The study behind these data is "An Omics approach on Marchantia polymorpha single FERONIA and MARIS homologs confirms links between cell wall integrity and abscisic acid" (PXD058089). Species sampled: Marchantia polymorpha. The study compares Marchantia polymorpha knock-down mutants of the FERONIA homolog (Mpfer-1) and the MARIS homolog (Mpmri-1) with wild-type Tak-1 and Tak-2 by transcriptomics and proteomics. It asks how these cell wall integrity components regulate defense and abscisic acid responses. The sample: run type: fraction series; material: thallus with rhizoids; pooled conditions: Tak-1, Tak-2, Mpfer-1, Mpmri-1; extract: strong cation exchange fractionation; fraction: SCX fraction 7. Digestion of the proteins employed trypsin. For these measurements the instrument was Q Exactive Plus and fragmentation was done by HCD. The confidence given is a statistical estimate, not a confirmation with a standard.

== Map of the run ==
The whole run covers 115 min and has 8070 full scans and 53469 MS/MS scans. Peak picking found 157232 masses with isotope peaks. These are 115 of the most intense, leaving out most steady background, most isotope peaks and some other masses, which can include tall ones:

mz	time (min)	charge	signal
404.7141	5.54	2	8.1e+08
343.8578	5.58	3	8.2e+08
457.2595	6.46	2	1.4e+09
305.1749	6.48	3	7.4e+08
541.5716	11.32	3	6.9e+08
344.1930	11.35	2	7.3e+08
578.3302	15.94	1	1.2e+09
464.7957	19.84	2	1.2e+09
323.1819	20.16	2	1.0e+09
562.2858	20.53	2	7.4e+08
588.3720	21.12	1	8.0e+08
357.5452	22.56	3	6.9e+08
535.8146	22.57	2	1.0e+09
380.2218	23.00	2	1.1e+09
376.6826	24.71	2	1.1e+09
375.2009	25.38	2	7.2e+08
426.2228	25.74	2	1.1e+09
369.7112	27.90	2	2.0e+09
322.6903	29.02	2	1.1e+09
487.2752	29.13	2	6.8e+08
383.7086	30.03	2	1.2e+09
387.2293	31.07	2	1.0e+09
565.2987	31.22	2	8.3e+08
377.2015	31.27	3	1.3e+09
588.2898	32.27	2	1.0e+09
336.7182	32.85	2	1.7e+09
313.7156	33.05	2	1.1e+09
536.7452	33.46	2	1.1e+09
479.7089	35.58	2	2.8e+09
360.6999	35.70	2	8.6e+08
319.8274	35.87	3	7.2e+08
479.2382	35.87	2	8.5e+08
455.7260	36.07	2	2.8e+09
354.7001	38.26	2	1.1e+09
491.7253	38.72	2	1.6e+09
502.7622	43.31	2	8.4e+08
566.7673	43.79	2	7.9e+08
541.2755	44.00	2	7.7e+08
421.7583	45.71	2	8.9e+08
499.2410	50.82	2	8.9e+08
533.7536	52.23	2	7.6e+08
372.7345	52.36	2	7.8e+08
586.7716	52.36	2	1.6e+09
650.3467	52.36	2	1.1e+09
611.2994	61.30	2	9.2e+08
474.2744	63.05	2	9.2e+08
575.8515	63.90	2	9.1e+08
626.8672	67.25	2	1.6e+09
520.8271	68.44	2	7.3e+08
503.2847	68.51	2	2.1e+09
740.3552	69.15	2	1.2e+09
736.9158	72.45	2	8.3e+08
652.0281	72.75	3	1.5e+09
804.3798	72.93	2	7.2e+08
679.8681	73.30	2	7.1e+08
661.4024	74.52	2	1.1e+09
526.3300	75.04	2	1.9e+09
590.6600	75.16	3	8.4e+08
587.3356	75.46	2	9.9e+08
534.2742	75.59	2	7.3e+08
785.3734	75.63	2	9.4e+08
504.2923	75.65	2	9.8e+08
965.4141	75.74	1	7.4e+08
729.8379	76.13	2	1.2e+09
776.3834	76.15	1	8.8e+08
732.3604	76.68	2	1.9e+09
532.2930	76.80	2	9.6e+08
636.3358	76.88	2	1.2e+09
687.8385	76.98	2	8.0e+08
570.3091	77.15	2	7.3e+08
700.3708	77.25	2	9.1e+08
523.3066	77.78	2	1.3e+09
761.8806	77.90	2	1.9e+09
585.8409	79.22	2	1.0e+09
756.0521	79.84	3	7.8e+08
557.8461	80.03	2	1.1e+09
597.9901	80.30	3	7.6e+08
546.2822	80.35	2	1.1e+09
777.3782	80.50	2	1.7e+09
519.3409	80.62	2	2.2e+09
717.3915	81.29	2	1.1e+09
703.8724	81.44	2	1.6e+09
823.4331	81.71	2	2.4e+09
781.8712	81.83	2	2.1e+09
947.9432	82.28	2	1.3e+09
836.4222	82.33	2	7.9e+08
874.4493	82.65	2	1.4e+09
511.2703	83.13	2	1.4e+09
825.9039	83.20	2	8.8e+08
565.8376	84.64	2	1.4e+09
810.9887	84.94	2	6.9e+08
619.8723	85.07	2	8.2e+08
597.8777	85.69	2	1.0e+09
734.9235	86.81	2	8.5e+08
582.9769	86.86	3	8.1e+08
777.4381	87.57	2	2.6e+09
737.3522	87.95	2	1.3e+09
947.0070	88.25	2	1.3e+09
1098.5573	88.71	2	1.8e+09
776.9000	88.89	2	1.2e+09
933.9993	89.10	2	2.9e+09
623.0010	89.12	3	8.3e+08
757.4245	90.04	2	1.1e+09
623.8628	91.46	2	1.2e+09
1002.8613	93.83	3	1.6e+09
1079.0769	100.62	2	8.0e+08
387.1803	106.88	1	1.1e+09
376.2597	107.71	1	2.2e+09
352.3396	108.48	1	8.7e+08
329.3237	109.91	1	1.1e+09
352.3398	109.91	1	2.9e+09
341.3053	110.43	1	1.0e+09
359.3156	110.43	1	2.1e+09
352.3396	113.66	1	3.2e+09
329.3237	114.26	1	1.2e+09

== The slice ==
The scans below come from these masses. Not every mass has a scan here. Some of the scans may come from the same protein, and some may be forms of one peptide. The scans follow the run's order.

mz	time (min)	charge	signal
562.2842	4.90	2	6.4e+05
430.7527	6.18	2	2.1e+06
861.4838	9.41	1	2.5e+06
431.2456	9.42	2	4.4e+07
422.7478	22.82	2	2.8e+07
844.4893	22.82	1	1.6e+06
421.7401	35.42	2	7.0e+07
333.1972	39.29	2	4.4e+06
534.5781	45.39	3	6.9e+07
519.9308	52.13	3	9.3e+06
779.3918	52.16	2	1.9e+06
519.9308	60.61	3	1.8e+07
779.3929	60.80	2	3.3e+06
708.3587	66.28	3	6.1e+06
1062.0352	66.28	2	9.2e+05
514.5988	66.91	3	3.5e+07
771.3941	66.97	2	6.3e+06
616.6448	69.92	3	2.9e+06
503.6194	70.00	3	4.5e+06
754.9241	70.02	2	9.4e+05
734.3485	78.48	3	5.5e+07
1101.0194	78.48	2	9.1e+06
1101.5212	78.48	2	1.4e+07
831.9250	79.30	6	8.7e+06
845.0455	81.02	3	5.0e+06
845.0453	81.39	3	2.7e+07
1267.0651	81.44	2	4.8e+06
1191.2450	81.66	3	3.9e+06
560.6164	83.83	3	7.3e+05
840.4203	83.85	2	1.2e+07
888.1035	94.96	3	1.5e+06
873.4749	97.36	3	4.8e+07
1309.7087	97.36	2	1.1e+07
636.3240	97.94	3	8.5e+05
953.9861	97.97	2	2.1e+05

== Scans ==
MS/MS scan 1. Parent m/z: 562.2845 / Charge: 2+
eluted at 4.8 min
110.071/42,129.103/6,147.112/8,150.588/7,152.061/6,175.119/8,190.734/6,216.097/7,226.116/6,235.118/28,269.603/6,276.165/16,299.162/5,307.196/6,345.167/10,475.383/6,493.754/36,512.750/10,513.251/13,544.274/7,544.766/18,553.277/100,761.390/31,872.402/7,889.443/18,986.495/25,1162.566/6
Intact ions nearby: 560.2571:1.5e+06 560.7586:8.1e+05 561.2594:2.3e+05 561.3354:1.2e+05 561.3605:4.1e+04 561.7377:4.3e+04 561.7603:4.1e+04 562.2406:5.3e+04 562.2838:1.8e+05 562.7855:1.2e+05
Possible peptides:
#1 HPQSGQSVQR (0.90)
From: 2-isopropylmalate synthase (AXG93_1200s1730, A0A176WL07)
Annotation: 110.071 (Imm-H); 175.119 (y1); 216.097 (int(QS)); 226.116 (int(PQ)); 235.118 (b2); 345.167 (b3-H2O); 493.754 (y9++); 553.277 (precursor-H2O++); 761.390 (y7); 889.443 (y8); 986.495 (y9)

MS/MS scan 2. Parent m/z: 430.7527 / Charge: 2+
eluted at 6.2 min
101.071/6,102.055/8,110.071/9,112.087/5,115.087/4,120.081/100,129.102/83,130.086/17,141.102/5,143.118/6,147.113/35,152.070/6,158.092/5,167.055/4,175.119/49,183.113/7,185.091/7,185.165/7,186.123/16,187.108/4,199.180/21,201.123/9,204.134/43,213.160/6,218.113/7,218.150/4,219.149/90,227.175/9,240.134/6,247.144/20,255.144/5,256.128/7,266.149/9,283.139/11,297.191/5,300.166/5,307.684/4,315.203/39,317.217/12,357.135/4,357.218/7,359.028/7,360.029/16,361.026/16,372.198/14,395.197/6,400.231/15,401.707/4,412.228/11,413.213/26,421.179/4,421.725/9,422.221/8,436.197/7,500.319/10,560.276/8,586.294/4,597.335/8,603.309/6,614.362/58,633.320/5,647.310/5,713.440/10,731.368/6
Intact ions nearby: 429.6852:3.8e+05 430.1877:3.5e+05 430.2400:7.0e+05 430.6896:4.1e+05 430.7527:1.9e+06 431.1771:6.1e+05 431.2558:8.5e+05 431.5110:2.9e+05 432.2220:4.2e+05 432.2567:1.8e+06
Possible peptides:
#1 FVNGKPAK (0.99)
From: Photosystem II reaction center Psb28 protein (AXG93_903s1130, A0A176W136)
Annotation: 120.081 (Imm-F); 129.102 (y1-H2O); 130.086 (y1-NH3); 147.113 (y1); 186.123 (int(GK)); 201.123 (y2-NH3); 218.150 (y2); 219.149 (a2); 247.144 (b2); 297.191 (y3-H2O); 300.166 (int(NGK)); 307.684 (y6++); 315.203 (y3); 357.218 (y7++); 500.319 (y5); 597.335 (y6-NH3); 614.362 (y6)

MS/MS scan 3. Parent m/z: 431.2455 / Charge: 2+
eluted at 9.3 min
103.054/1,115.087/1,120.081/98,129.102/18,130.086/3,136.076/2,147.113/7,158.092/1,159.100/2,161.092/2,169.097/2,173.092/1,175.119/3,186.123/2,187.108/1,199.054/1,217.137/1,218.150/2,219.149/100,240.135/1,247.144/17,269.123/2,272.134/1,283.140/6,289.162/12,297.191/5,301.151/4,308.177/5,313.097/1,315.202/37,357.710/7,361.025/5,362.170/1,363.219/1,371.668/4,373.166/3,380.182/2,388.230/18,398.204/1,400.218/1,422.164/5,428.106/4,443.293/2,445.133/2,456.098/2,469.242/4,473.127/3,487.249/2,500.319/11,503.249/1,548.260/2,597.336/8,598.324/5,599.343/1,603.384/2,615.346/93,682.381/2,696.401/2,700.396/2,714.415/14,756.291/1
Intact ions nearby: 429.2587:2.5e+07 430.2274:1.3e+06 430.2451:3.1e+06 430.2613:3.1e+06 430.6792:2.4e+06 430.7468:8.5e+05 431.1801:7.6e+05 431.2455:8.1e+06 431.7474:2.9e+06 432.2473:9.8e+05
Compared with scan 2, the neutral mass is about 0.99 Da heavier. Shared peaks include that scan's b2, y1, y2, y3 and y5. Shifted by that mass, divided by the ion's charge: that scan's y6 to 615.346, y6++ to 308.177, y7++ to 357.710.
Possible peptides:
#1 FVN(+0.98)GKPAK (0.99)
From: Photosystem II reaction center Psb28 protein (AXG93_903s1130, A0A176W136)
Annotation: 120.081 (Imm-F); 129.102 (y1-H2O); 130.086 (y1-NH3); 147.113 (y1); 169.097 (int(PA)); 186.123 (int(GK)); 218.150 (y2); 219.149 (a2); 247.144 (b2); 297.191 (y3-H2O); 301.151 (int(N(+0.98)GK)); 308.177 (y6++); 315.202 (y3); 357.710 (y7++); 362.170 (b3); 398.204 (int(N(+0.98)GKP)); 400.218 (int(VN(+0.98)GK)); 443.293 (y4); 500.319 (y5); 598.324 (y6-NH3); 615.346 (y6); 714.415 (y7)

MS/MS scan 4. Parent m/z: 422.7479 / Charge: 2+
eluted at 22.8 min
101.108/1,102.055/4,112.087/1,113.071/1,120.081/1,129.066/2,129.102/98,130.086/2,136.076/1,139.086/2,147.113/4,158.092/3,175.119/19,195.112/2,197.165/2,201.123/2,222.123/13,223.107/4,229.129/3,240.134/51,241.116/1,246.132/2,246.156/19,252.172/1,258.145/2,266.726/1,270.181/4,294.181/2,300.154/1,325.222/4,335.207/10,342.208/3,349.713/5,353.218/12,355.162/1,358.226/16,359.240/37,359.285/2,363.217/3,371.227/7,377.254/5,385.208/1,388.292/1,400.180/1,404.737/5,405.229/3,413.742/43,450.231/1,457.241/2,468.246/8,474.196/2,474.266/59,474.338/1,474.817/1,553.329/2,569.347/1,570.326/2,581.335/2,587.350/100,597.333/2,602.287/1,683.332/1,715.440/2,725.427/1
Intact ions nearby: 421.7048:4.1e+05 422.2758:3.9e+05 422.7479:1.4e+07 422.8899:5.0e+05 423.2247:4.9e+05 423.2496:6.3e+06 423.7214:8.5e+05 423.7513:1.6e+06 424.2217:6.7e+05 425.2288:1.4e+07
Possible peptides:
#1 EKLDIAR (0.98)
From: 2-isopropylmalate synthase (AXG93_1200s1730, A0A176WL07)
Annotation: 101.108 (Imm-K); 102.055 (a1); 112.087 (Imm-R-NH3); 158.092 (y1-NH3); 175.119 (y1); 229.129 (y2-NH3); 240.134 (b2-H2O); 241.116 (b2-NH3); 246.156 (y2); 258.145 (b2); 294.181 (y5++); 300.154 (int(DIA)); 349.713 (y6-NH3++); 353.218 (b3-H2O); 358.226 (y6++); 359.240 (y3); 371.227 (b3); 413.742 (precursor-H2O++); 457.241 (y4-NH3); 468.246 (b4-H2O); 474.266 (y4); 570.326 (y5-NH3); 587.350 (y5); 715.440 (y6)

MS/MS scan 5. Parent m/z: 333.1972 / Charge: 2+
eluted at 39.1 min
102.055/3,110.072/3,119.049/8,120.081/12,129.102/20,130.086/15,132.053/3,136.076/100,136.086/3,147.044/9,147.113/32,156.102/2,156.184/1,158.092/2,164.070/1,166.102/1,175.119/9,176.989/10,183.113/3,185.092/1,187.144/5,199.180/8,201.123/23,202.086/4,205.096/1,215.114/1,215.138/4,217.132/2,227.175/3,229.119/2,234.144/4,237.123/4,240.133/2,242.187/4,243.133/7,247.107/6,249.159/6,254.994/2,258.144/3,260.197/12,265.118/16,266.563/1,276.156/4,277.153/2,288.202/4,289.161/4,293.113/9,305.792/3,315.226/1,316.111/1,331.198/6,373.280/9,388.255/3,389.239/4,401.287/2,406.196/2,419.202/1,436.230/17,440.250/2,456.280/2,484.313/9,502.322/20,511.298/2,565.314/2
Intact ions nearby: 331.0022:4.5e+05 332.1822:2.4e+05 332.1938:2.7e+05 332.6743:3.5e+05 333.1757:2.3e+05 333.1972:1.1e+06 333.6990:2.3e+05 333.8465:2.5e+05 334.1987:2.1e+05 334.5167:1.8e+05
Possible peptides: not identified

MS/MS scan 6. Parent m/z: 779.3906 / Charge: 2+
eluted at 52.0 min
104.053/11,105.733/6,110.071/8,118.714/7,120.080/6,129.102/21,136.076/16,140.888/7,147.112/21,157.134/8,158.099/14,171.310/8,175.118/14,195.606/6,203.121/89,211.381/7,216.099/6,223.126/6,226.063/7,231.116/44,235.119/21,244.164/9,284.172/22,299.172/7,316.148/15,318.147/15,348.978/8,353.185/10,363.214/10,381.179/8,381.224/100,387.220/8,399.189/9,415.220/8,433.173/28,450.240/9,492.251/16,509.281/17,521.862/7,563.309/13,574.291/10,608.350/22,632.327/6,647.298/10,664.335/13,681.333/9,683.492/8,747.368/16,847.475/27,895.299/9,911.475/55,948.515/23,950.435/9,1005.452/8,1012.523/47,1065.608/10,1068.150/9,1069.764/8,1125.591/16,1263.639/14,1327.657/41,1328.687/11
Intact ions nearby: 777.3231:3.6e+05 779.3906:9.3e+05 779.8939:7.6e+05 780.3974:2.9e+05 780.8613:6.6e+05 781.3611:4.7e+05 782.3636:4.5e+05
Possible peptides:
#1 MVSDLTGM(+15.99)VVQPHK (0.99)
From: 2-isopropylmalate synthase (AXG93_1200s1730, A0A176WL07)
Annotation: 104.053 (Imm-M); 110.071 (Imm-H); 129.102 (y1-H2O); 147.112 (y1); 203.121 (a2); 231.116 (b2); 235.119 (int(PH)); 284.172 (y2); 316.148 (int(SDL)); 318.147 (b3); 363.214 (y3-H2O); 381.224 (y3); 415.220 (int(VSDL)); 433.173 (b4); 492.251 (y4-NH3); 509.281 (y4); 563.309 (y10++); 608.350 (y5); 647.298 (b6); 664.335 (y12++); 847.475 (y8-CH4SO); 911.475 (y8); 950.435 (b9); 1012.523 (y9); 1327.657 (y12)

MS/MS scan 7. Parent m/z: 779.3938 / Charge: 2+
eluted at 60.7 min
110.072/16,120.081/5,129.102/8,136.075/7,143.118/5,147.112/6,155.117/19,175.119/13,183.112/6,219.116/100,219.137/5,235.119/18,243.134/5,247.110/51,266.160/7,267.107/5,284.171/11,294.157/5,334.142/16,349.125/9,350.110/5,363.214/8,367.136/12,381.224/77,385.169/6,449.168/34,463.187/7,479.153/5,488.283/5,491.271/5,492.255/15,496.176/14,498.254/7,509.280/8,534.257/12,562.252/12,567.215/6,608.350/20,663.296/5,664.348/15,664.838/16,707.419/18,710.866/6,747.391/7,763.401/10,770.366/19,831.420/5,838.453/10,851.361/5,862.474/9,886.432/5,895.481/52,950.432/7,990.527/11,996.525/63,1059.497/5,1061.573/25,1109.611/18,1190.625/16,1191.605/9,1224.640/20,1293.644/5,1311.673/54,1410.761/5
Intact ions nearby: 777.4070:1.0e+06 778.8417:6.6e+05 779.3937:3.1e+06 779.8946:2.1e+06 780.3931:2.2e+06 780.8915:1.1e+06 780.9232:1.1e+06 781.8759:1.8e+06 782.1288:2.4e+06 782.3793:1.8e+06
The same precursor as scan 6, but 9 min later. A modification may sit on another residue here, which would move the fragments between the two sites. Shared peaks include that scan's b9, y1, y2, y3, y4 and y5.
Possible peptides:
#1 M(+15.99)VSDLTGMVVQPHK (0.99)
From: 2-isopropylmalate synthase (AXG93_1200s1730, A0A176WL07)
Annotation: 110.072 (Imm-H); 129.102 (y1-H2O); 147.112 (y1); 183.112 (b2-CH4SO); 219.116 (a2); 235.119 (int(PH)); 247.110 (b2); 266.160 (y2-H2O); 284.171 (y2); 334.142 (b3); 363.214 (y3-H2O); 381.224 (y3); 385.169 (b4-CH4SO); 449.168 (b4); 491.271 (y4-H2O); 492.255 (y4-NH3); 498.254 (b5-CH4SO); 509.280 (y4); 534.257 (a5); 562.252 (b5); 608.350 (y5); 663.296 (b6); 707.419 (y6); 747.391 (precursor-CH4SO++); 838.453 (y7); 851.361 (b8); 886.432 (b9-CH4SO); 895.481 (y8); 950.432 (b9); 996.525 (y9); 1109.611 (y10); 1224.640 (y11); 1311.673 (y12)
Probably mixed in: DNHEAQVQFALER (2+, m/z 778.88): 175.119 (y1); 367.136 (b3); 488.283 (y4); 496.176 (b4); 567.215 (b5); 862.474 (y7); 990.527 (y8); 1061.573 (y9)

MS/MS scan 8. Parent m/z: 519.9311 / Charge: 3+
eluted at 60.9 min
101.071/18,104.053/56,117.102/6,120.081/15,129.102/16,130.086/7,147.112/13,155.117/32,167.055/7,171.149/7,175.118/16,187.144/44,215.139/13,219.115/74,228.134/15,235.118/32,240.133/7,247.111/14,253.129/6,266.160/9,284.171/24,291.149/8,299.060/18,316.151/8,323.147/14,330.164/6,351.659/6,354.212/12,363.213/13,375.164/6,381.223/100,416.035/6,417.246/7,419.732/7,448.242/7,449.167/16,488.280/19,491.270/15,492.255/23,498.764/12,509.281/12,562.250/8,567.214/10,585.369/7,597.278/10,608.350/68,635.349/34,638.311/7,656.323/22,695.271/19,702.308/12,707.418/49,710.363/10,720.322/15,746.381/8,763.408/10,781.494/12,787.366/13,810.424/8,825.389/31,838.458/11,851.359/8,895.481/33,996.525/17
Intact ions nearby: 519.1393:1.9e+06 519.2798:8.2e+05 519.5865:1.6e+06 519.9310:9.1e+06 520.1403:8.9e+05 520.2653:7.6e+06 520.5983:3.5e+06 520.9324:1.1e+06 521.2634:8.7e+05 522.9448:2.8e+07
Same neutral mass as scan 7, in a different charge state and at about the same time. Recurring here: scan 7's y2, y3, y4, y5, y6, y7, y8 and y9.
Possible peptides:
#1 M(+15.99)VSDLTGMVVQPHK (0.99)
From: 2-isopropylmalate synthase (AXG93_1200s1730, A0A176WL07)
Annotation: 101.071 (Imm-Q); 104.053 (Imm-M); 129.102 (y1-H2O); 130.086 (y1-NH3); 147.112 (y1); 187.144 (int(LT-CO)); 215.139 (int(LT)); 219.115 (a2); 228.134 (int(VQ)); 235.118 (int(PH)); 247.111 (b2); 266.160 (y2-H2O); 284.171 (y2); 316.151 (int(SDL)); 330.164 (int(DLT)); 354.212 (y6++); 363.213 (y3-H2O); 381.223 (y3); 419.732 (y7++); 448.242 (y8++); 449.167 (b4); 491.270 (y4-H2O); 492.255 (y4-NH3); 498.764 (y9++); 509.281 (y4); 562.250 (b5); 608.350 (y5); 656.323 (b7-CH4SO); 702.308 (b7-H2O); 707.418 (y6); 720.322 (b7); 787.366 (b8-CH4SO); 838.458 (y7); 851.359 (b8); 895.481 (y8); 996.525 (y9)
Probably mixed in: DNHEAQVQFALER (3+, m/z 519.59): 175.118 (y1); 417.246 (y3); 488.280 (y4); 567.214 (b5); 635.349 (y5); 695.271 (b6); 763.408 (y6)

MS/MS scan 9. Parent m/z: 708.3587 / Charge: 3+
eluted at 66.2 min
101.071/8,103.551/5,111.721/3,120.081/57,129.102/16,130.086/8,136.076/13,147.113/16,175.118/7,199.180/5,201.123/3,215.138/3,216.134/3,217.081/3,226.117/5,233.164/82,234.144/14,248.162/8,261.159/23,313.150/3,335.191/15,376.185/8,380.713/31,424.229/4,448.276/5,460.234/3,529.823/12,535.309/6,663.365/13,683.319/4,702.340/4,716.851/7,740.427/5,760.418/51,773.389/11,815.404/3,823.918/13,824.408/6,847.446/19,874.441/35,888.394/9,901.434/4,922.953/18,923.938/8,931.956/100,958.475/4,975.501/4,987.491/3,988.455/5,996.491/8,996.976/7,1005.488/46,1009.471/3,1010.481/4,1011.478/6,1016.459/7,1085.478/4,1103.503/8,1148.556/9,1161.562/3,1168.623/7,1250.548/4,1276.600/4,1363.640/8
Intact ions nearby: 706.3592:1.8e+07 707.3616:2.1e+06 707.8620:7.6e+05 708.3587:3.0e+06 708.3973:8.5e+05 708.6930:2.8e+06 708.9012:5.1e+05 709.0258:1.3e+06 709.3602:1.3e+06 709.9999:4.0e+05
Possible peptides:
#1 IFDTTLRDGEQSPGASLTSK (0.99)
From: 2-isopropylmalate synthase (AXG93_1200s1730, A0A176WL07)
Annotation: 101.071 (Imm-Q); 120.081 (Imm-F); 129.102 (y1-H2O); 130.086 (y1-NH3); 147.113 (y1); 201.123 (int(SL)); 215.138 (int(TL)); 216.134 (y2-H2O); 217.081 (int(DT)); 226.117 (int(PGA)); 233.164 (a2); 234.144 (y2); 261.159 (b2); 313.150 (int(QSP)); 335.191 (y3); 376.185 (b3); 380.713 (y8++); 448.276 (y4); 535.309 (y5); 663.365 (y7); 716.851 (y14++); 760.418 (y8); 773.389 (y15++); 815.404 (y16-NH3++); 823.918 (y16++); 847.446 (y9); 874.441 (y17++); 922.953 (y18-H2O++); 931.956 (y18++); 958.475 (y10-NH3); 975.501 (y10); 996.491 (y19-H2O++); 996.976 (y19-NH3++); 1005.488 (y19++); 1148.556 (b10); 1161.562 (y12); 1276.600 (b11); 1363.640 (b12)

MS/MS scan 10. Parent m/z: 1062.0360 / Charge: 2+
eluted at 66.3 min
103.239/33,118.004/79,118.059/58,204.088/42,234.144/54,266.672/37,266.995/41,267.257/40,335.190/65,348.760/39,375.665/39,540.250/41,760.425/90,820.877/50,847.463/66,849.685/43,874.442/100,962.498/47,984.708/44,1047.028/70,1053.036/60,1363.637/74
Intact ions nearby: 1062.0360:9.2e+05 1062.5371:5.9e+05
The same neutral mass as scan 9, at another charge and at about the same time. The peaks in common include scan 9's b12, y2, y3, y8 and y17++.
Possible peptides:
#1 IFDTTLRDGEQSPGASLTSK (0.90)
From: 2-isopropylmalate synthase (AXG93_1200s1730, A0A176WL07)
Annotation: 234.144 (y2); 335.190 (y3); 760.425 (y8); 847.463 (b7); 874.442 (y17++); 962.498 (b8); 1053.036 (precursor-H2O++); 1363.637 (b12)

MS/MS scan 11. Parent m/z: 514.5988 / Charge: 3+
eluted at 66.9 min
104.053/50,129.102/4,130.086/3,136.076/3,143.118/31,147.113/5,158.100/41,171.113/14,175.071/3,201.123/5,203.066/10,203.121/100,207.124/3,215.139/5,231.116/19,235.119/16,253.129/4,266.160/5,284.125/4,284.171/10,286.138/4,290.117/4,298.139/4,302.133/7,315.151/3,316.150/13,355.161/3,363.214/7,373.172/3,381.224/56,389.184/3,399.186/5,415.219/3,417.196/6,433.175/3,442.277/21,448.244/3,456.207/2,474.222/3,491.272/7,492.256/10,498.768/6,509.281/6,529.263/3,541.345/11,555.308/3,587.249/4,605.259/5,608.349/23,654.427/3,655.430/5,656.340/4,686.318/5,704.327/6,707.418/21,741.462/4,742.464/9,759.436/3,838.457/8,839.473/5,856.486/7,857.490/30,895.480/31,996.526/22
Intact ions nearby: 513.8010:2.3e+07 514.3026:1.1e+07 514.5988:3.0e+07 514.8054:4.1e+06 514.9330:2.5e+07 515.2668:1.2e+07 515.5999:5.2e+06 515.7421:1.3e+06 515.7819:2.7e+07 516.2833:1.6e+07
Against scan 6, this peptide measures about 15.99 Da lighter. The peaks in common include scan 6's b2, b4, y1, y2, y3, y4 and y5. Shifted by that mass, divided by the ion's charge: that scan's y8 to 895.480, y9 to 996.526, y10++ to 555.308, y12++ to 656.340.
Possible peptides:
#1 MVSDLTGMVVQPHK (0.99)
From: 2-isopropylmalate synthase (AXG93_1200s1730, A0A176WL07)
Annotation: 104.053 (Imm-M); 129.102 (y1-H2O); 130.086 (y1-NH3); 147.113 (y1); 175.071 (int(SD-CO)); 203.066 (int(SD)); 203.121 (a2); 207.124 (int(PH-CO)); 215.139 (int(LT)); 231.116 (b2); 235.119 (int(PH)); 266.160 (y2-H2O); 284.125 (int(VSD-H2O)); 284.171 (y2); 290.117 (int(TGM)); 298.139 (int(SDL-H2O)); 302.133 (int(VSD)); 316.150 (int(SDL)); 363.214 (y3-H2O); 381.224 (y3); 389.184 (int(TGMV)); 415.219 (int(VSDL)); 417.196 (int(SDLT)); 433.175 (b4); 448.244 (y8++); 491.272 (y4-H2O); 492.256 (y4-NH3); 498.768 (y9++); 509.281 (y4); 555.308 (y10++); 608.349 (y5); 656.340 (y12++); 686.318 (b7-H2O); 704.327 (b7); 707.418 (y6); 838.457 (y7); 895.480 (y8); 996.526 (y9)
Probably mixed in: AVDSLVPIGR (2+, m/z 513.80): 171.113 (b2); 286.138 (b3); 373.172 (b4); 442.277 (y4); 541.345 (y5); 654.427 (y6); 741.462 (y7); 856.486 (y8)

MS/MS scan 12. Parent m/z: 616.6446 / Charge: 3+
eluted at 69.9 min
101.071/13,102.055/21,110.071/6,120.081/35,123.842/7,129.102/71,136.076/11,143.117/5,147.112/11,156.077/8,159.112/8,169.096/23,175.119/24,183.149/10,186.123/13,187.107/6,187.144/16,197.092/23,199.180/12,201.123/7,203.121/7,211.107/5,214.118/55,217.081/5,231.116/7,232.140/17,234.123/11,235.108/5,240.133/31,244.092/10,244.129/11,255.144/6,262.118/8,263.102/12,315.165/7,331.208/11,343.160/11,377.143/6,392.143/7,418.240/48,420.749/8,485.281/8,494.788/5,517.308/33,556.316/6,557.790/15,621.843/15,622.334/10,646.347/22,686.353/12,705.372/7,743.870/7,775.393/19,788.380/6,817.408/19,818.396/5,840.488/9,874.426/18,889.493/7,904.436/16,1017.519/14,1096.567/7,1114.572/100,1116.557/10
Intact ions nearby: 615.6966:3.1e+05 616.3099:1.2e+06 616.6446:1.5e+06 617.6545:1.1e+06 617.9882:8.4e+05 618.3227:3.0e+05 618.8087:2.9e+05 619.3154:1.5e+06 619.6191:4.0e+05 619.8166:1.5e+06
Possible peptides:
#1 VNFDEKPIEEEVSVGR with an M+1 precursor (0.99)
From: protein-serine/threonine phosphatase (AXG93_2886s1260, A0A176WPF6)
Annotation: 102.055 (Imm-E); 120.081 (Imm-F); 159.112 (int(VS-CO)); 169.096 (int(VS-H2O)); 175.119 (y1); 186.123 (a2); 187.107 (int(VS)); 197.092 (b2-NH3); 214.118 (b2); 232.140 (y2); 234.123 (int(NF-CO)); 235.108 (int(FD-CO)); 244.129 (int(SVG)); 262.118 (int(NF)); 263.102 (int(FD)); 315.165 (y6-NH3++); 331.208 (y3); 377.143 (int(NFD)); 392.143 (int(FDE)); 418.240 (y4); 517.308 (y5); 557.790 (y10++); 621.843 (y11++); 646.347 (y6); 686.353 (y12++); 743.870 (y13++); 775.393 (y7); 817.408 (y14++); 874.426 (y15++); 904.436 (y8); 1017.519 (y9); 1096.567 (y10-H2O); 1114.572 (y10)

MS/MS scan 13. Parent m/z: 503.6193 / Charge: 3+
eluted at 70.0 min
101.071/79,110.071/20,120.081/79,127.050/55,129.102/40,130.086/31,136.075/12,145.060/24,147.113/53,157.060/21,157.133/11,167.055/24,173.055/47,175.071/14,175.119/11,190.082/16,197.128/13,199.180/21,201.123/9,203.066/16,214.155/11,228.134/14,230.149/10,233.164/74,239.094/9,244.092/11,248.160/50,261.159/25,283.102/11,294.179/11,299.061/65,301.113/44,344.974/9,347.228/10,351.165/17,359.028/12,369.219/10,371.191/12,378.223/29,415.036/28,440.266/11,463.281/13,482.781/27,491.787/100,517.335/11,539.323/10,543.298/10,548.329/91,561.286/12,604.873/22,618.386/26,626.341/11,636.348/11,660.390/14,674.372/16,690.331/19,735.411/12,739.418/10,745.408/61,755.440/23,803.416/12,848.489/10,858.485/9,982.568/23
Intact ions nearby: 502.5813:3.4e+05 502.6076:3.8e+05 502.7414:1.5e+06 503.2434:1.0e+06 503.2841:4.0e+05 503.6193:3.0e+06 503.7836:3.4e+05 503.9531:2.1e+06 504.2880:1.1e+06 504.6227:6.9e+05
Possible peptides:
#1 GDQLLGGLHTGIVTK (0.99)
From: 2-isopropylmalate synthase (AXG93_1200s1730, A0A176WL07)
Annotation: 101.071 (Imm-Q); 110.071 (Imm-H); 129.102 (y1-H2O); 130.086 (y1-NH3); 145.060 (a2); 147.113 (y1); 173.055 (b2); 201.123 (int(VT)); 228.134 (int(LGG)); 230.149 (y2-H2O); 244.092 (int(DQ)); 248.160 (y2); 283.102 (b3-H2O); 301.113 (b3); 347.228 (y3); 369.219 (y7-H2O++); 378.223 (y7++); 463.281 (y9++); 482.781 (y10-H2O++); 491.787 (y10++); 517.335 (y5); 539.323 (y11-H2O++); 548.329 (y11++); 604.873 (y12++); 618.386 (y6); 660.390 (y13-NH3++); 755.440 (y7); 982.568 (y10)

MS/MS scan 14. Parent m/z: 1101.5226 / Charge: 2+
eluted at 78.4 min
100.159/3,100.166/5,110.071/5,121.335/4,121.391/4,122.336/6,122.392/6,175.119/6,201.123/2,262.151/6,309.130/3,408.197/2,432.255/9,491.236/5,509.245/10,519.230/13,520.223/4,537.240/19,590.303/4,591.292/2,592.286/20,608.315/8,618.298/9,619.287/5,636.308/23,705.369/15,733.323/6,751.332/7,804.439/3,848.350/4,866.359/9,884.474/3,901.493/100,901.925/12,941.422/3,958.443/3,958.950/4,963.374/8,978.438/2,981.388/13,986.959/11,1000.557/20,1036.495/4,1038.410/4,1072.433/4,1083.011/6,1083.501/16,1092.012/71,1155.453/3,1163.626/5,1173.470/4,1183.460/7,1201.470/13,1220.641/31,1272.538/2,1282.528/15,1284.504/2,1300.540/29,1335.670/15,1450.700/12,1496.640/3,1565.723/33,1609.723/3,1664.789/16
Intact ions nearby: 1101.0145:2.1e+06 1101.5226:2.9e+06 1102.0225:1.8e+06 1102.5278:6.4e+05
Possible peptides:
#1 EVGNHVDDDGYVPVIC(+57.02)GLSR with an M+1 precursor (0.99)
From: 2-isopropylmalate synthase (AXG93_1200s1730, A0A176WL07)
Annotation: 110.071 (Imm-H); 175.119 (y1); 201.123 (a2); 262.151 (y2); 309.130 (int(GNH)); 408.197 (int(VGNH)); 432.255 (y4); 509.245 (a5); 519.230 (b5-H2O); 537.240 (b5); 592.286 (y5); 608.315 (a6); 618.298 (b6-H2O); 619.287 (b6-NH3); 636.308 (b6); 705.369 (y6); 733.323 (b7-H2O); 751.332 (b7); 804.439 (y7); 848.350 (b8-H2O); 866.359 (b8); 901.493 (y8); 958.443 (y17++); 958.950 (y17++ iso1); 963.374 (b9-H2O); 978.438 (y18-NH3++); 981.388 (b9); 986.959 (y18++); 1000.557 (y9); 1036.495 (y19++); 1038.410 (b10); 1092.012 (precursor-H2O++); 1163.626 (y10); 1173.470 (a11); 1183.460 (b11-H2O); 1201.470 (b11); 1220.641 (y11); 1272.538 (a12); 1282.528 (b12-H2O); 1300.540 (b12); 1335.670 (y12); 1450.700 (y13); 1565.723 (y14); 1664.789 (y15)

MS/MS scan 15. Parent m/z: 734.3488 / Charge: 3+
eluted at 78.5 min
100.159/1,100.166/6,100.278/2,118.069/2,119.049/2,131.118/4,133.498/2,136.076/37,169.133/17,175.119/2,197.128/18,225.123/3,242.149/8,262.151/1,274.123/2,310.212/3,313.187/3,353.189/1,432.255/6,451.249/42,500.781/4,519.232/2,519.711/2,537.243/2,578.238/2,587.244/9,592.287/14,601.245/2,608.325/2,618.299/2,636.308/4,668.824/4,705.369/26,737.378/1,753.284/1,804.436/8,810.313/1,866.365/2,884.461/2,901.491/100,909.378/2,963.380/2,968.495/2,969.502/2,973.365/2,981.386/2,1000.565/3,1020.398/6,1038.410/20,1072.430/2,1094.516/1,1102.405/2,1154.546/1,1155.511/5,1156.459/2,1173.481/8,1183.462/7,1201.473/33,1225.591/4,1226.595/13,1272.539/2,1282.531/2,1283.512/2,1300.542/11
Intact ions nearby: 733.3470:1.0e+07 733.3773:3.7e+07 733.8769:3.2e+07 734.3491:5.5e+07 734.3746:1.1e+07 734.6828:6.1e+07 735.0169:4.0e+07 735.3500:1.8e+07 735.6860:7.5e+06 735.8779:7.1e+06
Possible peptides:
#1 EVGNHVDDDGYVPVIC(+57.02)GLSR (0.99)
From: 2-isopropylmalate synthase (AXG93_1200s1730, A0A176WL07)
Annotation: 136.076 (Imm-Y); 169.133 (int(VP-CO)); 175.119 (y1); 197.128 (int(VP)); 262.151 (y2); 274.123 (int(IC(+57.02))); 310.212 (int(PVI)); 353.189 (y6++); 432.255 (y4); 451.249 (y8++); 500.781 (y9++); 519.232 (b5-H2O); 519.711 (b10++); 537.243 (b5); 592.287 (y5); 601.245 (b11++); 618.299 (b6-H2O); 636.308 (b6); 705.369 (y6); 804.436 (y7); 866.365 (b8); 884.461 (y8-NH3); 901.491 (y8); 963.380 (b9-H2O); 981.386 (b9); 1000.565 (y9); 1020.398 (b10-H2O); 1038.410 (b10); 1173.481 (a11); 1183.462 (b11-H2O); 1201.473 (b11); 1272.539 (a12); 1282.531 (b12-H2O); 1283.512 (b12-NH3); 1300.542 (b12)

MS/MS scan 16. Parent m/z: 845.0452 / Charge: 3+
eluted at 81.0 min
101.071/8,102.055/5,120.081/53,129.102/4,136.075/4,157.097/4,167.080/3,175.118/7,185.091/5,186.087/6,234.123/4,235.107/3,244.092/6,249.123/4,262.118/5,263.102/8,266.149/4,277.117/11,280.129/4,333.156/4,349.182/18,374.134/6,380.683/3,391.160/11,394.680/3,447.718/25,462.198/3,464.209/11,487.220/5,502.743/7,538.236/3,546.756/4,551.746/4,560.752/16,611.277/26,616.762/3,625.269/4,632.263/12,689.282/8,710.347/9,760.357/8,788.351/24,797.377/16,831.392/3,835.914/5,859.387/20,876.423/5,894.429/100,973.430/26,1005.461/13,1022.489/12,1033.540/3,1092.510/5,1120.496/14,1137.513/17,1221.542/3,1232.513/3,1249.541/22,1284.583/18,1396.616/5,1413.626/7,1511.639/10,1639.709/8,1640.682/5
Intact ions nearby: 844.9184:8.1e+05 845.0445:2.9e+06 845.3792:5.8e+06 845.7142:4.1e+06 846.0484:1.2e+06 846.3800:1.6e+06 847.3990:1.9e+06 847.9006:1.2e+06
Possible peptides:
#1 SRDGTN(+0.98)GVANFEFDQPSVFDSSR (0.95)
From: Photosystem II reaction center Psb28 protein (AXG93_903s1130, A0A176W136)
Annotation: 101.071 (Imm-Q); 102.055 (Imm-E); 120.081 (Imm-F); 129.102 (int(GV-CO)); 157.097 (int(GV)); 167.080 (int(PS-H2O)); 175.118 (y1); 185.091 (int(PS)); 186.087 (int(AN)); 234.123 (int(NF-CO)); 235.107 (int(FD-CO)); 244.092 (int(DQ)); 249.123 (int(FE-CO)); 262.118 (int(NF)); 263.102 (int(FD)); 277.117 (int(FE)); 333.156 (int(ANF)); 349.182 (y3); 391.160 (int(NFE)); 394.680 (b8++); 447.718 (y8++); 462.198 (int(ANFE)); 464.209 (y4); 487.220 (b10++); 502.743 (y9-H2O++); 551.746 (b11-H2O++); 560.752 (b11++); 611.277 (y5); 616.762 (b12-NH3++); 625.269 (b12++); 632.263 (b6); 689.282 (b7); 710.347 (y6); 760.357 (a8); 788.351 (b8); 797.377 (y7); 831.392 (a9); 859.387 (b9); 876.423 (y8-H2O); 894.429 (y8); 973.430 (b10); 1005.461 (y9-NH3); 1022.489 (y9); 1092.510 (a11); 1120.496 (b11); 1137.513 (y10); 1221.542 (a12); 1232.513 (b12-NH3); 1249.541 (b12); 1284.583 (y11); 1396.616 (b13); 1413.626 (y12); 1511.639 (b14); 1639.709 (b15)

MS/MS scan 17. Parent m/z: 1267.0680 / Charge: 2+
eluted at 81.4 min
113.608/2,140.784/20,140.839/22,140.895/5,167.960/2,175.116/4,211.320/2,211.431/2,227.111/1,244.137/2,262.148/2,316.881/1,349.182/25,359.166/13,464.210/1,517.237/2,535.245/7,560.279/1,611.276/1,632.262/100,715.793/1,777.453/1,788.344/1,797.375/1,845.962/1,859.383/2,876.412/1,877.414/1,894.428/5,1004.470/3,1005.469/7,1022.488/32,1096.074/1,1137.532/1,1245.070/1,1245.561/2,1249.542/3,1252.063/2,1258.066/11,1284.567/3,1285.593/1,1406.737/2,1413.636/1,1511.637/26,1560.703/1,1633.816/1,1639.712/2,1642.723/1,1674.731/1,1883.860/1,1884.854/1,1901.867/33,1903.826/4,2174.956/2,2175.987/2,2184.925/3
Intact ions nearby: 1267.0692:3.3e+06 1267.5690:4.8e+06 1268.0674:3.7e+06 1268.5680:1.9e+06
The same neutral mass as scan 16, at another charge and at about the same time. The peaks in common include scan 16's y4, y5, y7, y8, y9, y10, y11 and y12.
Possible peptides:
#1 SRDGTN(+0.98)GVANFEFDQPSVFDSSR (0.99)
From: Photosystem II reaction center Psb28 protein (AXG93_903s1130, A0A176W136)
Annotation: 175.116 (y1); 227.111 (b2-NH3); 244.137 (b2); 262.148 (y2); 349.182 (y3); 359.166 (b3); 464.210 (y4); 517.237 (b5); 611.276 (y5); 632.262 (b6); 788.344 (b8); 797.375 (y7); 859.383 (b9); 876.412 (y8-H2O); 877.414 (y8-NH3); 894.428 (y8); 1004.470 (y9-H2O); 1005.469 (y9-NH3); 1022.488 (y9); 1137.532 (y10); 1249.542 (b12); 1258.066 (precursor-H2O++); 1284.567 (y11); 1413.636 (y12); 1511.637 (b14); 1560.703 (y13); 1639.712 (b15); 1674.731 (y14); 1883.860 (y17-H2O); 1884.854 (y17-NH3); 1901.867 (y17); 2174.956 (y20); 2184.925 (b20)

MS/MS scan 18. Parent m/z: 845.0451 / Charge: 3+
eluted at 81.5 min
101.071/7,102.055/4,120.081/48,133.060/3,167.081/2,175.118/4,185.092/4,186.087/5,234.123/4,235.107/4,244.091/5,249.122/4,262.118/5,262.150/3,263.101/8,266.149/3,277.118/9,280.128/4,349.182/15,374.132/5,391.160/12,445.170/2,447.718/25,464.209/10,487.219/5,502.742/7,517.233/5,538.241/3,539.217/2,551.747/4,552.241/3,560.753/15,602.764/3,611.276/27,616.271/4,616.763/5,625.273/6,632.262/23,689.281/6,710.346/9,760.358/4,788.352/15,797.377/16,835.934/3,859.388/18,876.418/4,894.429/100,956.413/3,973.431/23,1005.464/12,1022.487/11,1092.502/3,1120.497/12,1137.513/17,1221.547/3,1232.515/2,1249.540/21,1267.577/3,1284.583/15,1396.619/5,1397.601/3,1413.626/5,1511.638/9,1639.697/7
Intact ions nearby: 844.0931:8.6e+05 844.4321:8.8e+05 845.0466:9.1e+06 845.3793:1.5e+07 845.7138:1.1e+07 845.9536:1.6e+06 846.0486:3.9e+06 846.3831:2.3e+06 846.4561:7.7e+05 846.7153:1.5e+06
Same precursor as scan 16. Shared peaks include that scan's y6, y7, y8, y8++, y9, y10, y11 and y12.
Possible peptides:
#1 SRDGTN(+0.98)GVANFEFDQPSVFDSSR (0.98)
From: Photosystem II reaction center Psb28 protein (AXG93_903s1130, A0A176W136)
Annotation: 101.071 (Imm-Q); 102.055 (Imm-E); 120.081 (Imm-F); 167.081 (int(PS-H2O)); 175.118 (y1); 185.092 (int(PS)); 186.087 (int(AN)); 234.123 (int(NF-CO)); 235.107 (int(FD-CO)); 244.091 (int(DQ)); 249.122 (int(FE-CO)); 262.118 (int(NF)); 262.150 (y2); 263.101 (int(FD)); 277.118 (int(FE)); 349.182 (y3); 391.160 (int(NFE)); 447.718 (y8++); 464.209 (y4); 487.219 (b10++); 502.742 (y9-H2O++); 517.233 (b5); 551.747 (b11-H2O++); 552.241 (b11-NH3++); 560.753 (b11++); 611.276 (y5); 616.271 (b12-H2O++); 616.763 (b12-NH3++); 625.273 (b12++); 632.262 (b6); 689.281 (b7); 710.346 (y6); 760.358 (a8); 788.352 (b8); 797.377 (y7); 859.388 (b9); 876.418 (y8-H2O); 894.429 (y8); 956.413 (b10-NH3); 973.431 (b10); 1005.464 (y9-NH3); 1022.487 (y9); 1092.502 (a11); 1120.497 (b11); 1137.513 (y10); 1221.547 (a12); 1232.515 (b12-NH3); 1249.540 (b12); 1284.583 (y11); 1396.619 (b13); 1413.626 (y12); 1511.638 (b14); 1639.697 (b15)

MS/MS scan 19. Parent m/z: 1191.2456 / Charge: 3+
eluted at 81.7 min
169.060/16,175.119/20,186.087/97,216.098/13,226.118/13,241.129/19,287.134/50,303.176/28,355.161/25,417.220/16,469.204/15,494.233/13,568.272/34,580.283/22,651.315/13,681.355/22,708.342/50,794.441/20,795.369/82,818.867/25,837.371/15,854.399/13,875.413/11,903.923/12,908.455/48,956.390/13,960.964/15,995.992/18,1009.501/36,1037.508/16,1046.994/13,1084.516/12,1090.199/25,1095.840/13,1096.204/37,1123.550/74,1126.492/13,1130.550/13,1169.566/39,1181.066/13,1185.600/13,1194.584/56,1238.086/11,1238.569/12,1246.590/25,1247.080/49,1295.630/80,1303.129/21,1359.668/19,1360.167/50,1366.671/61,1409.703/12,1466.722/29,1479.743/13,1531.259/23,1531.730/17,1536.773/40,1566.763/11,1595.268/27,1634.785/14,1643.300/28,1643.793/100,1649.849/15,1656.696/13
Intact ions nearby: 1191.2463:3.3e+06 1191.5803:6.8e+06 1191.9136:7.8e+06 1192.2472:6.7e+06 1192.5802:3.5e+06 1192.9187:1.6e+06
Possible peptides:
#1 ANTPGAENVIISTHC(+57.02)QNDLGLATANTLSGAYNGAR (0.99)
From: 2-isopropylmalate synthase (AXG93_1200s1730, A0A176WL07)
Annotation: 169.060 (b2-NH3); 175.119 (y1); 186.087 (b2); 216.098 (int(NT)); 226.118 (int(PGA)); 287.134 (b3); 303.176 (y3); 355.161 (int(PGAE)); 417.220 (y4); 469.204 (int(PGAEN)); 494.233 (b6-H2O); 568.272 (int(PGAENV)); 580.283 (y5); 651.315 (y6); 708.342 (y7); 795.369 (y8); 837.371 (b9-NH3); 854.399 (b9); 908.455 (y9); 1009.501 (y10); 1046.994 (b20++); 1123.550 (y11); 1130.550 (b22-NH3++); 1181.066 (b23-NH3++); 1194.584 (y12); 1238.086 (y24-NH3++); 1246.590 (y24++); 1295.630 (y13); 1303.129 (y25++); 1359.668 (y26++); 1360.167 (y26++ iso1); 1366.671 (y14); 1479.743 (y15); 1536.773 (y16); 1634.785 (y32-NH3++); 1643.300 (y32++); 1643.793 (y32++ iso1); 1649.849 (y17)

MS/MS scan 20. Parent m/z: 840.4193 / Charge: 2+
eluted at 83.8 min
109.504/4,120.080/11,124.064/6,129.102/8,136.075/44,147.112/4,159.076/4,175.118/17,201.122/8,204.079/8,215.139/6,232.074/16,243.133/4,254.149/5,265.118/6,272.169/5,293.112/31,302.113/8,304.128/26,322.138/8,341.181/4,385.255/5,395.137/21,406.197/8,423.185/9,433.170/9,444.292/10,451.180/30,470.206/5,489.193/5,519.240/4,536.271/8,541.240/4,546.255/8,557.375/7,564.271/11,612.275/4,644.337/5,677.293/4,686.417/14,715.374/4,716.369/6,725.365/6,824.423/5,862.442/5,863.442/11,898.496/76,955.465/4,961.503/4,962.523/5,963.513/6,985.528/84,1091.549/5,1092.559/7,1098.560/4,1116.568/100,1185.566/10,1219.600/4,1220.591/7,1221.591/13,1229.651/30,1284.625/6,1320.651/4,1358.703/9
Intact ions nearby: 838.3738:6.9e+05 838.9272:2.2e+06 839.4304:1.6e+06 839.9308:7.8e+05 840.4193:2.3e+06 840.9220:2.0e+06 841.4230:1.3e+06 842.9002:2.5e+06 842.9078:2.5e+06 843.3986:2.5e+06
Possible peptides:
#1 GTYEIMSPDEIGLVR (0.99)
From: 2-isopropylmalate synthase (AXG93_1200s1730, A0A176WL07)
Annotation: 136.075 (Imm-Y); 159.076 (b2); 175.118 (y1); 215.139 (int(EI-CO)); 243.133 (int(EI)); 265.118 (int(TY)); 293.112 (int(YE)); 304.128 (b3-H2O); 322.138 (b3); 406.197 (int(YEI)); 423.185 (a4); 433.170 (b4-H2O); 444.292 (y4); 451.180 (b4); 546.255 (b5-H2O); 557.375 (y5); 677.293 (b6-H2O); 686.417 (y6); 898.496 (y8); 985.528 (y9); 1098.560 (y10-H2O); 1116.568 (y10); 1229.651 (y11); 1358.703 (y12)
Probably mixed in: LSASVEEVFASGDLPR (2+, m/z 838.93): 201.122 (b2); 272.169 (y2); 385.255 (y3); 644.337 (y6); 715.374 (y7); 862.442 (y8); 961.503 (y9); 1219.600 (y11)

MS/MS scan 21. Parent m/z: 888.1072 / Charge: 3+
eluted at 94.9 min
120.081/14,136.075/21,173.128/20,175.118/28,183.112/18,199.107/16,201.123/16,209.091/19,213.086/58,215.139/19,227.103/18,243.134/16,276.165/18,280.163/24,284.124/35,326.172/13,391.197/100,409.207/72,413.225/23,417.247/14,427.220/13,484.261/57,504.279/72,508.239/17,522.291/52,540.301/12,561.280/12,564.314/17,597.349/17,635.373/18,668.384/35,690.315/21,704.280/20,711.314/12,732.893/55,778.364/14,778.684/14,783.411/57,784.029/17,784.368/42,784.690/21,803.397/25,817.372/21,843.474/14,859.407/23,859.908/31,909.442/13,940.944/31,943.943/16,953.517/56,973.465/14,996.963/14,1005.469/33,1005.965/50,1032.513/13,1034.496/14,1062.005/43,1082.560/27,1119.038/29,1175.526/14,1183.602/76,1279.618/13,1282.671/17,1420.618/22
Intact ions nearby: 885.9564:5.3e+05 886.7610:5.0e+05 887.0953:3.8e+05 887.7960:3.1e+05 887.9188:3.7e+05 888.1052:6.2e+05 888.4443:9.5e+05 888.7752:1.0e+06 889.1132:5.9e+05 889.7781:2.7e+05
Possible peptides:
#1 EPVTLLEYSM(+15.99)NSVTEGIDAIAHTR (0.99)
From: 2-isopropylmalate synthase (AXG93_1200s1730, A0A176WL07)
Annotation: 136.075 (Imm-Y); 173.128 (int(VT-CO)); 175.118 (y1); 183.112 (int(VT-H2O)); 199.107 (a2); 201.123 (int(VT)); 209.091 (b2-H2O); 215.139 (int(TL)); 227.103 (b2); 243.134 (int(LE)); 276.165 (y2); 326.172 (b3); 409.207 (b4-H2O); 413.225 (y3); 427.220 (b4); 484.261 (y4); 522.291 (b5-H2O); 540.301 (b5); 597.349 (y5); 635.373 (b6-H2O); 668.384 (y6); 783.411 (y7); 859.407 (y16++); 859.908 (y16++ iso1); 940.944 (y17++); 953.517 (y9); 973.465 (y18-CH4SO++); 996.963 (y18-NH3++); 1005.469 (y18++); 1005.965 (y18++ iso1); 1032.513 (b9); 1062.005 (y19++); 1082.560 (y10); 1183.602 (y11); 1282.671 (y12)

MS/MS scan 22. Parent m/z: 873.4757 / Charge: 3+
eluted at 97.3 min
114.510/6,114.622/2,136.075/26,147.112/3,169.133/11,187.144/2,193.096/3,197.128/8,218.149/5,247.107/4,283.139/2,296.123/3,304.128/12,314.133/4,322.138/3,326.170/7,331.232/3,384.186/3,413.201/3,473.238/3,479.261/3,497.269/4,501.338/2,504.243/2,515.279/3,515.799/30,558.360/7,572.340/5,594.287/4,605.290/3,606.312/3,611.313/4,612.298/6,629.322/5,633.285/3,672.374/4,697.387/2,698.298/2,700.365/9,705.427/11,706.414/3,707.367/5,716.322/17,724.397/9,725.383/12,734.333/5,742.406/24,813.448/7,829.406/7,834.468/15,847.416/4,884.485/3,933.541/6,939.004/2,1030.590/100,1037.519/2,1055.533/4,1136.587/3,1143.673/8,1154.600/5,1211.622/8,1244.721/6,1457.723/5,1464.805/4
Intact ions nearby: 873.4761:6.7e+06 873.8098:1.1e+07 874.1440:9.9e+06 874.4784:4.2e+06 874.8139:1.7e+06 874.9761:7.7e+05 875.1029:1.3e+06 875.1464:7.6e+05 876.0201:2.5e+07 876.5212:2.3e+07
Possible peptides:
#1 AGATTLNIPDTVGYTLPVEFGGLIAK (0.99)
From: 2-isopropylmalate synthase (AXG93_1200s1730, A0A176WL07)
Annotation: 136.075 (Imm-Y); 147.112 (y1); 169.133 (int(PV-CO)); 197.128 (int(PV)); 218.149 (y2); 283.139 (b4-H2O); 296.123 (int(PDT-H2O)); 304.128 (int(GYT-H2O)); 314.133 (int(PDT)); 322.138 (int(GYT)); 326.170 (int(IPD)); 331.232 (y3); 384.186 (b5-H2O); 413.201 (int(PDTV)); 473.238 (int(PVEF)); 497.269 (b6-H2O); 501.338 (y5); 515.279 (b6); 515.799 (y10++); 558.360 (y6); 572.340 (y11++); 611.313 (b7-H2O); 612.298 (b7-NH3); 629.322 (b7); 633.285 (int(PDTVGY)); 705.427 (y7); 724.397 (b8-H2O); 725.383 (b8-NH3); 742.406 (b8); 834.468 (y8); 933.541 (y9); 939.004 (y18++); 1030.590 (y10); 1037.519 (b11-H2O); 1055.533 (b11); 1136.587 (b12-H2O); 1143.673 (y11); 1154.600 (b12); 1211.622 (b13); 1244.721 (y12); 1457.723 (b15-H2O); 1464.805 (y14)

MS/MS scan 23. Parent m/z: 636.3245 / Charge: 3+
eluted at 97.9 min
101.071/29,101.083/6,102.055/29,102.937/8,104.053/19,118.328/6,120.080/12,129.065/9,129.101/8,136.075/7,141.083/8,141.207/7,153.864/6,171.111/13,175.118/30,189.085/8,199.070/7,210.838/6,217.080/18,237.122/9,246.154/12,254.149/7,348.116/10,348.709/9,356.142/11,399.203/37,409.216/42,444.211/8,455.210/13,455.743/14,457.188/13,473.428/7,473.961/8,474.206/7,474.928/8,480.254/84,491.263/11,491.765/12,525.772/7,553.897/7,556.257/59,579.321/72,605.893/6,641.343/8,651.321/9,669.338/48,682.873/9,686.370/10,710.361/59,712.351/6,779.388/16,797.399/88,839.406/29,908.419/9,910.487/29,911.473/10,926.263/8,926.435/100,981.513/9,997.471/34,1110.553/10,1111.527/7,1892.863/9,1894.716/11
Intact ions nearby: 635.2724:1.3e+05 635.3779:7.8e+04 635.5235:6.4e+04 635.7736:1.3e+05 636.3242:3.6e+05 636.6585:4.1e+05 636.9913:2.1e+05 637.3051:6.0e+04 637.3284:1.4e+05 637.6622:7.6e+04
Possible peptides:
#1 TPEEVIQIASEMVAYAR (0.98)
From: 2-isopropylmalate synthase (AXG93_1200s1730, A0A176WL07)
Annotation: 101.071 (Imm-Q); 102.055 (Imm-E); 104.053 (Imm-M); 136.075 (Imm-Y); 171.111 (a2); 175.118 (y1); 189.085 (int(SE-CO)); 199.070 (int(SE-H2O)); 217.080 (int(SE)); 246.154 (y2); 356.142 (int(PEE)); 409.216 (y3); 455.210 (y8-NH3++); 457.188 (b4); 480.254 (y4); 556.257 (b5); 579.321 (y5); 641.343 (a6); 669.338 (b6); 710.361 (y6); 779.388 (b7-H2O); 797.399 (b7); 839.406 (y7); 908.419 (y8-H2O); 910.487 (b8); 926.435 (y8); 981.513 (b9); 997.471 (y9); 1110.553 (y10)

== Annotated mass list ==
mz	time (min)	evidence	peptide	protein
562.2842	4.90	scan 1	HPQSGQSVQR	2-isopropylmalate synthase (A0A176WL07)
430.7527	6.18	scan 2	FVNGKPAK	Photosystem II reaction center Psb28 protein (A0A176W136)
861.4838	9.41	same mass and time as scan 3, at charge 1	FVN(+0.98)GKPAK	Photosystem II reaction center Psb28 protein (A0A176W136)
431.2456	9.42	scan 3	FVN(+0.98)GKPAK	Photosystem II reaction center Psb28 protein (A0A176W136)
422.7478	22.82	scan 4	EKLDIAR	2-isopropylmalate synthase (A0A176WL07)
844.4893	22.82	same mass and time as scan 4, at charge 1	EKLDIAR	2-isopropylmalate synthase (A0A176WL07)
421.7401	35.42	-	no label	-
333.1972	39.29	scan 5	no label	-
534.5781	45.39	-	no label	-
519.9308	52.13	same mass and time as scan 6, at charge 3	MVSDLTGM(+15.99)VVQPHK	2-isopropylmalate synthase (A0A176WL07)
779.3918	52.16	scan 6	MVSDLTGM(+15.99)VVQPHK	2-isopropylmalate synthase (A0A176WL07)
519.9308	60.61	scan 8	M(+15.99)VSDLTGMVVQPHK	2-isopropylmalate synthase (A0A176WL07)
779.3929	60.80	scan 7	M(+15.99)VSDLTGMVVQPHK	2-isopropylmalate synthase (A0A176WL07)
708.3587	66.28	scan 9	IFDTTLRDGEQSPGASLTSK	2-isopropylmalate synthase (A0A176WL07)
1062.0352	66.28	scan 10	IFDTTLRDGEQSPGASLTSK	2-isopropylmalate synthase (A0A176WL07)
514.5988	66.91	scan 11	MVSDLTGMVVQPHK	2-isopropylmalate synthase (A0A176WL07)
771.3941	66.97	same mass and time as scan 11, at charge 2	MVSDLTGMVVQPHK	2-isopropylmalate synthase (A0A176WL07)
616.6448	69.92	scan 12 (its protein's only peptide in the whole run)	VNFDEKPIEEEVSVGR with an M+1 precursor	protein-serine/threonine phosphatase (A0A176WPF6) (rests on one peptide)
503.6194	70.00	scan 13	GDQLLGGLHTGIVTK	2-isopropylmalate synthase (A0A176WL07)
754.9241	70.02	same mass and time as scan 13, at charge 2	GDQLLGGLHTGIVTK	2-isopropylmalate synthase (A0A176WL07)
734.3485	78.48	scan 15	EVGNHVDDDGYVPVIC(+57.02)GLSR	2-isopropylmalate synthase (A0A176WL07)
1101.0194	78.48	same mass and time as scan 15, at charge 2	EVGNHVDDDGYVPVIC(+57.02)GLSR	2-isopropylmalate synthase (A0A176WL07)
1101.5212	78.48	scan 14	EVGNHVDDDGYVPVIC(+57.02)GLSR with an M+1 precursor	2-isopropylmalate synthase (A0A176WL07)
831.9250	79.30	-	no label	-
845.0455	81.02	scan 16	SRDGTN(+0.98)GVANFEFDQPSVFDSSR	Photosystem II reaction center Psb28 protein (A0A176W136)
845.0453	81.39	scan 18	SRDGTN(+0.98)GVANFEFDQPSVFDSSR	Photosystem II reaction center Psb28 protein (A0A176W136)
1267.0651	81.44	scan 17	SRDGTN(+0.98)GVANFEFDQPSVFDSSR	Photosystem II reaction center Psb28 protein (A0A176W136)
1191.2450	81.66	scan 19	ANTPGAENVIISTHC(+57.02)QNDLGLATANTLSGAYNGAR	2-isopropylmalate synthase (A0A176WL07)
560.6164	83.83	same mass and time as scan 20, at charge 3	GTYEIMSPDEIGLVR	2-isopropylmalate synthase (A0A176WL07)
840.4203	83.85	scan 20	GTYEIMSPDEIGLVR	2-isopropylmalate synthase (A0A176WL07)
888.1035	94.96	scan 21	EPVTLLEYSM(+15.99)NSVTEGIDAIAHTR	2-isopropylmalate synthase (A0A176WL07)
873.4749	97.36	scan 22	AGATTLNIPDTVGYTLPVEFGGLIAK	2-isopropylmalate synthase (A0A176WL07)
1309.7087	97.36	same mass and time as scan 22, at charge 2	AGATTLNIPDTVGYTLPVEFGGLIAK	2-isopropylmalate synthase (A0A176WL07)
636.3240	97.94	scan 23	TPEEVIQIASEMVAYAR	2-isopropylmalate synthase (A0A176WL07)
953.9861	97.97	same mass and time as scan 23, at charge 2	TPEEVIQIASEMVAYAR	2-isopropylmalate synthase (A0A176WL07)

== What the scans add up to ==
- Scans 1, 4, 6, 7, 8, 9, 10, 11, 13, 14, 15, 19, 20, 21, 22 and 23: 11 peptides of 2-isopropylmalate synthase (AXG93_1200s1730, A0A176WL07). These scans cover residues 101-127, 158-177, 216-232, 264-289, 292-326, 355-369, 377-390, 414-428, 550-573 and 586-595 of its 643 residues.
- Scans 2, 3, 16, 17 and 18: 2 peptides of Photosystem II reaction center Psb28 protein (AXG93_903s1130, A0A176W136). These scans cover residues 186-208 and 234-241 of its 276 residues.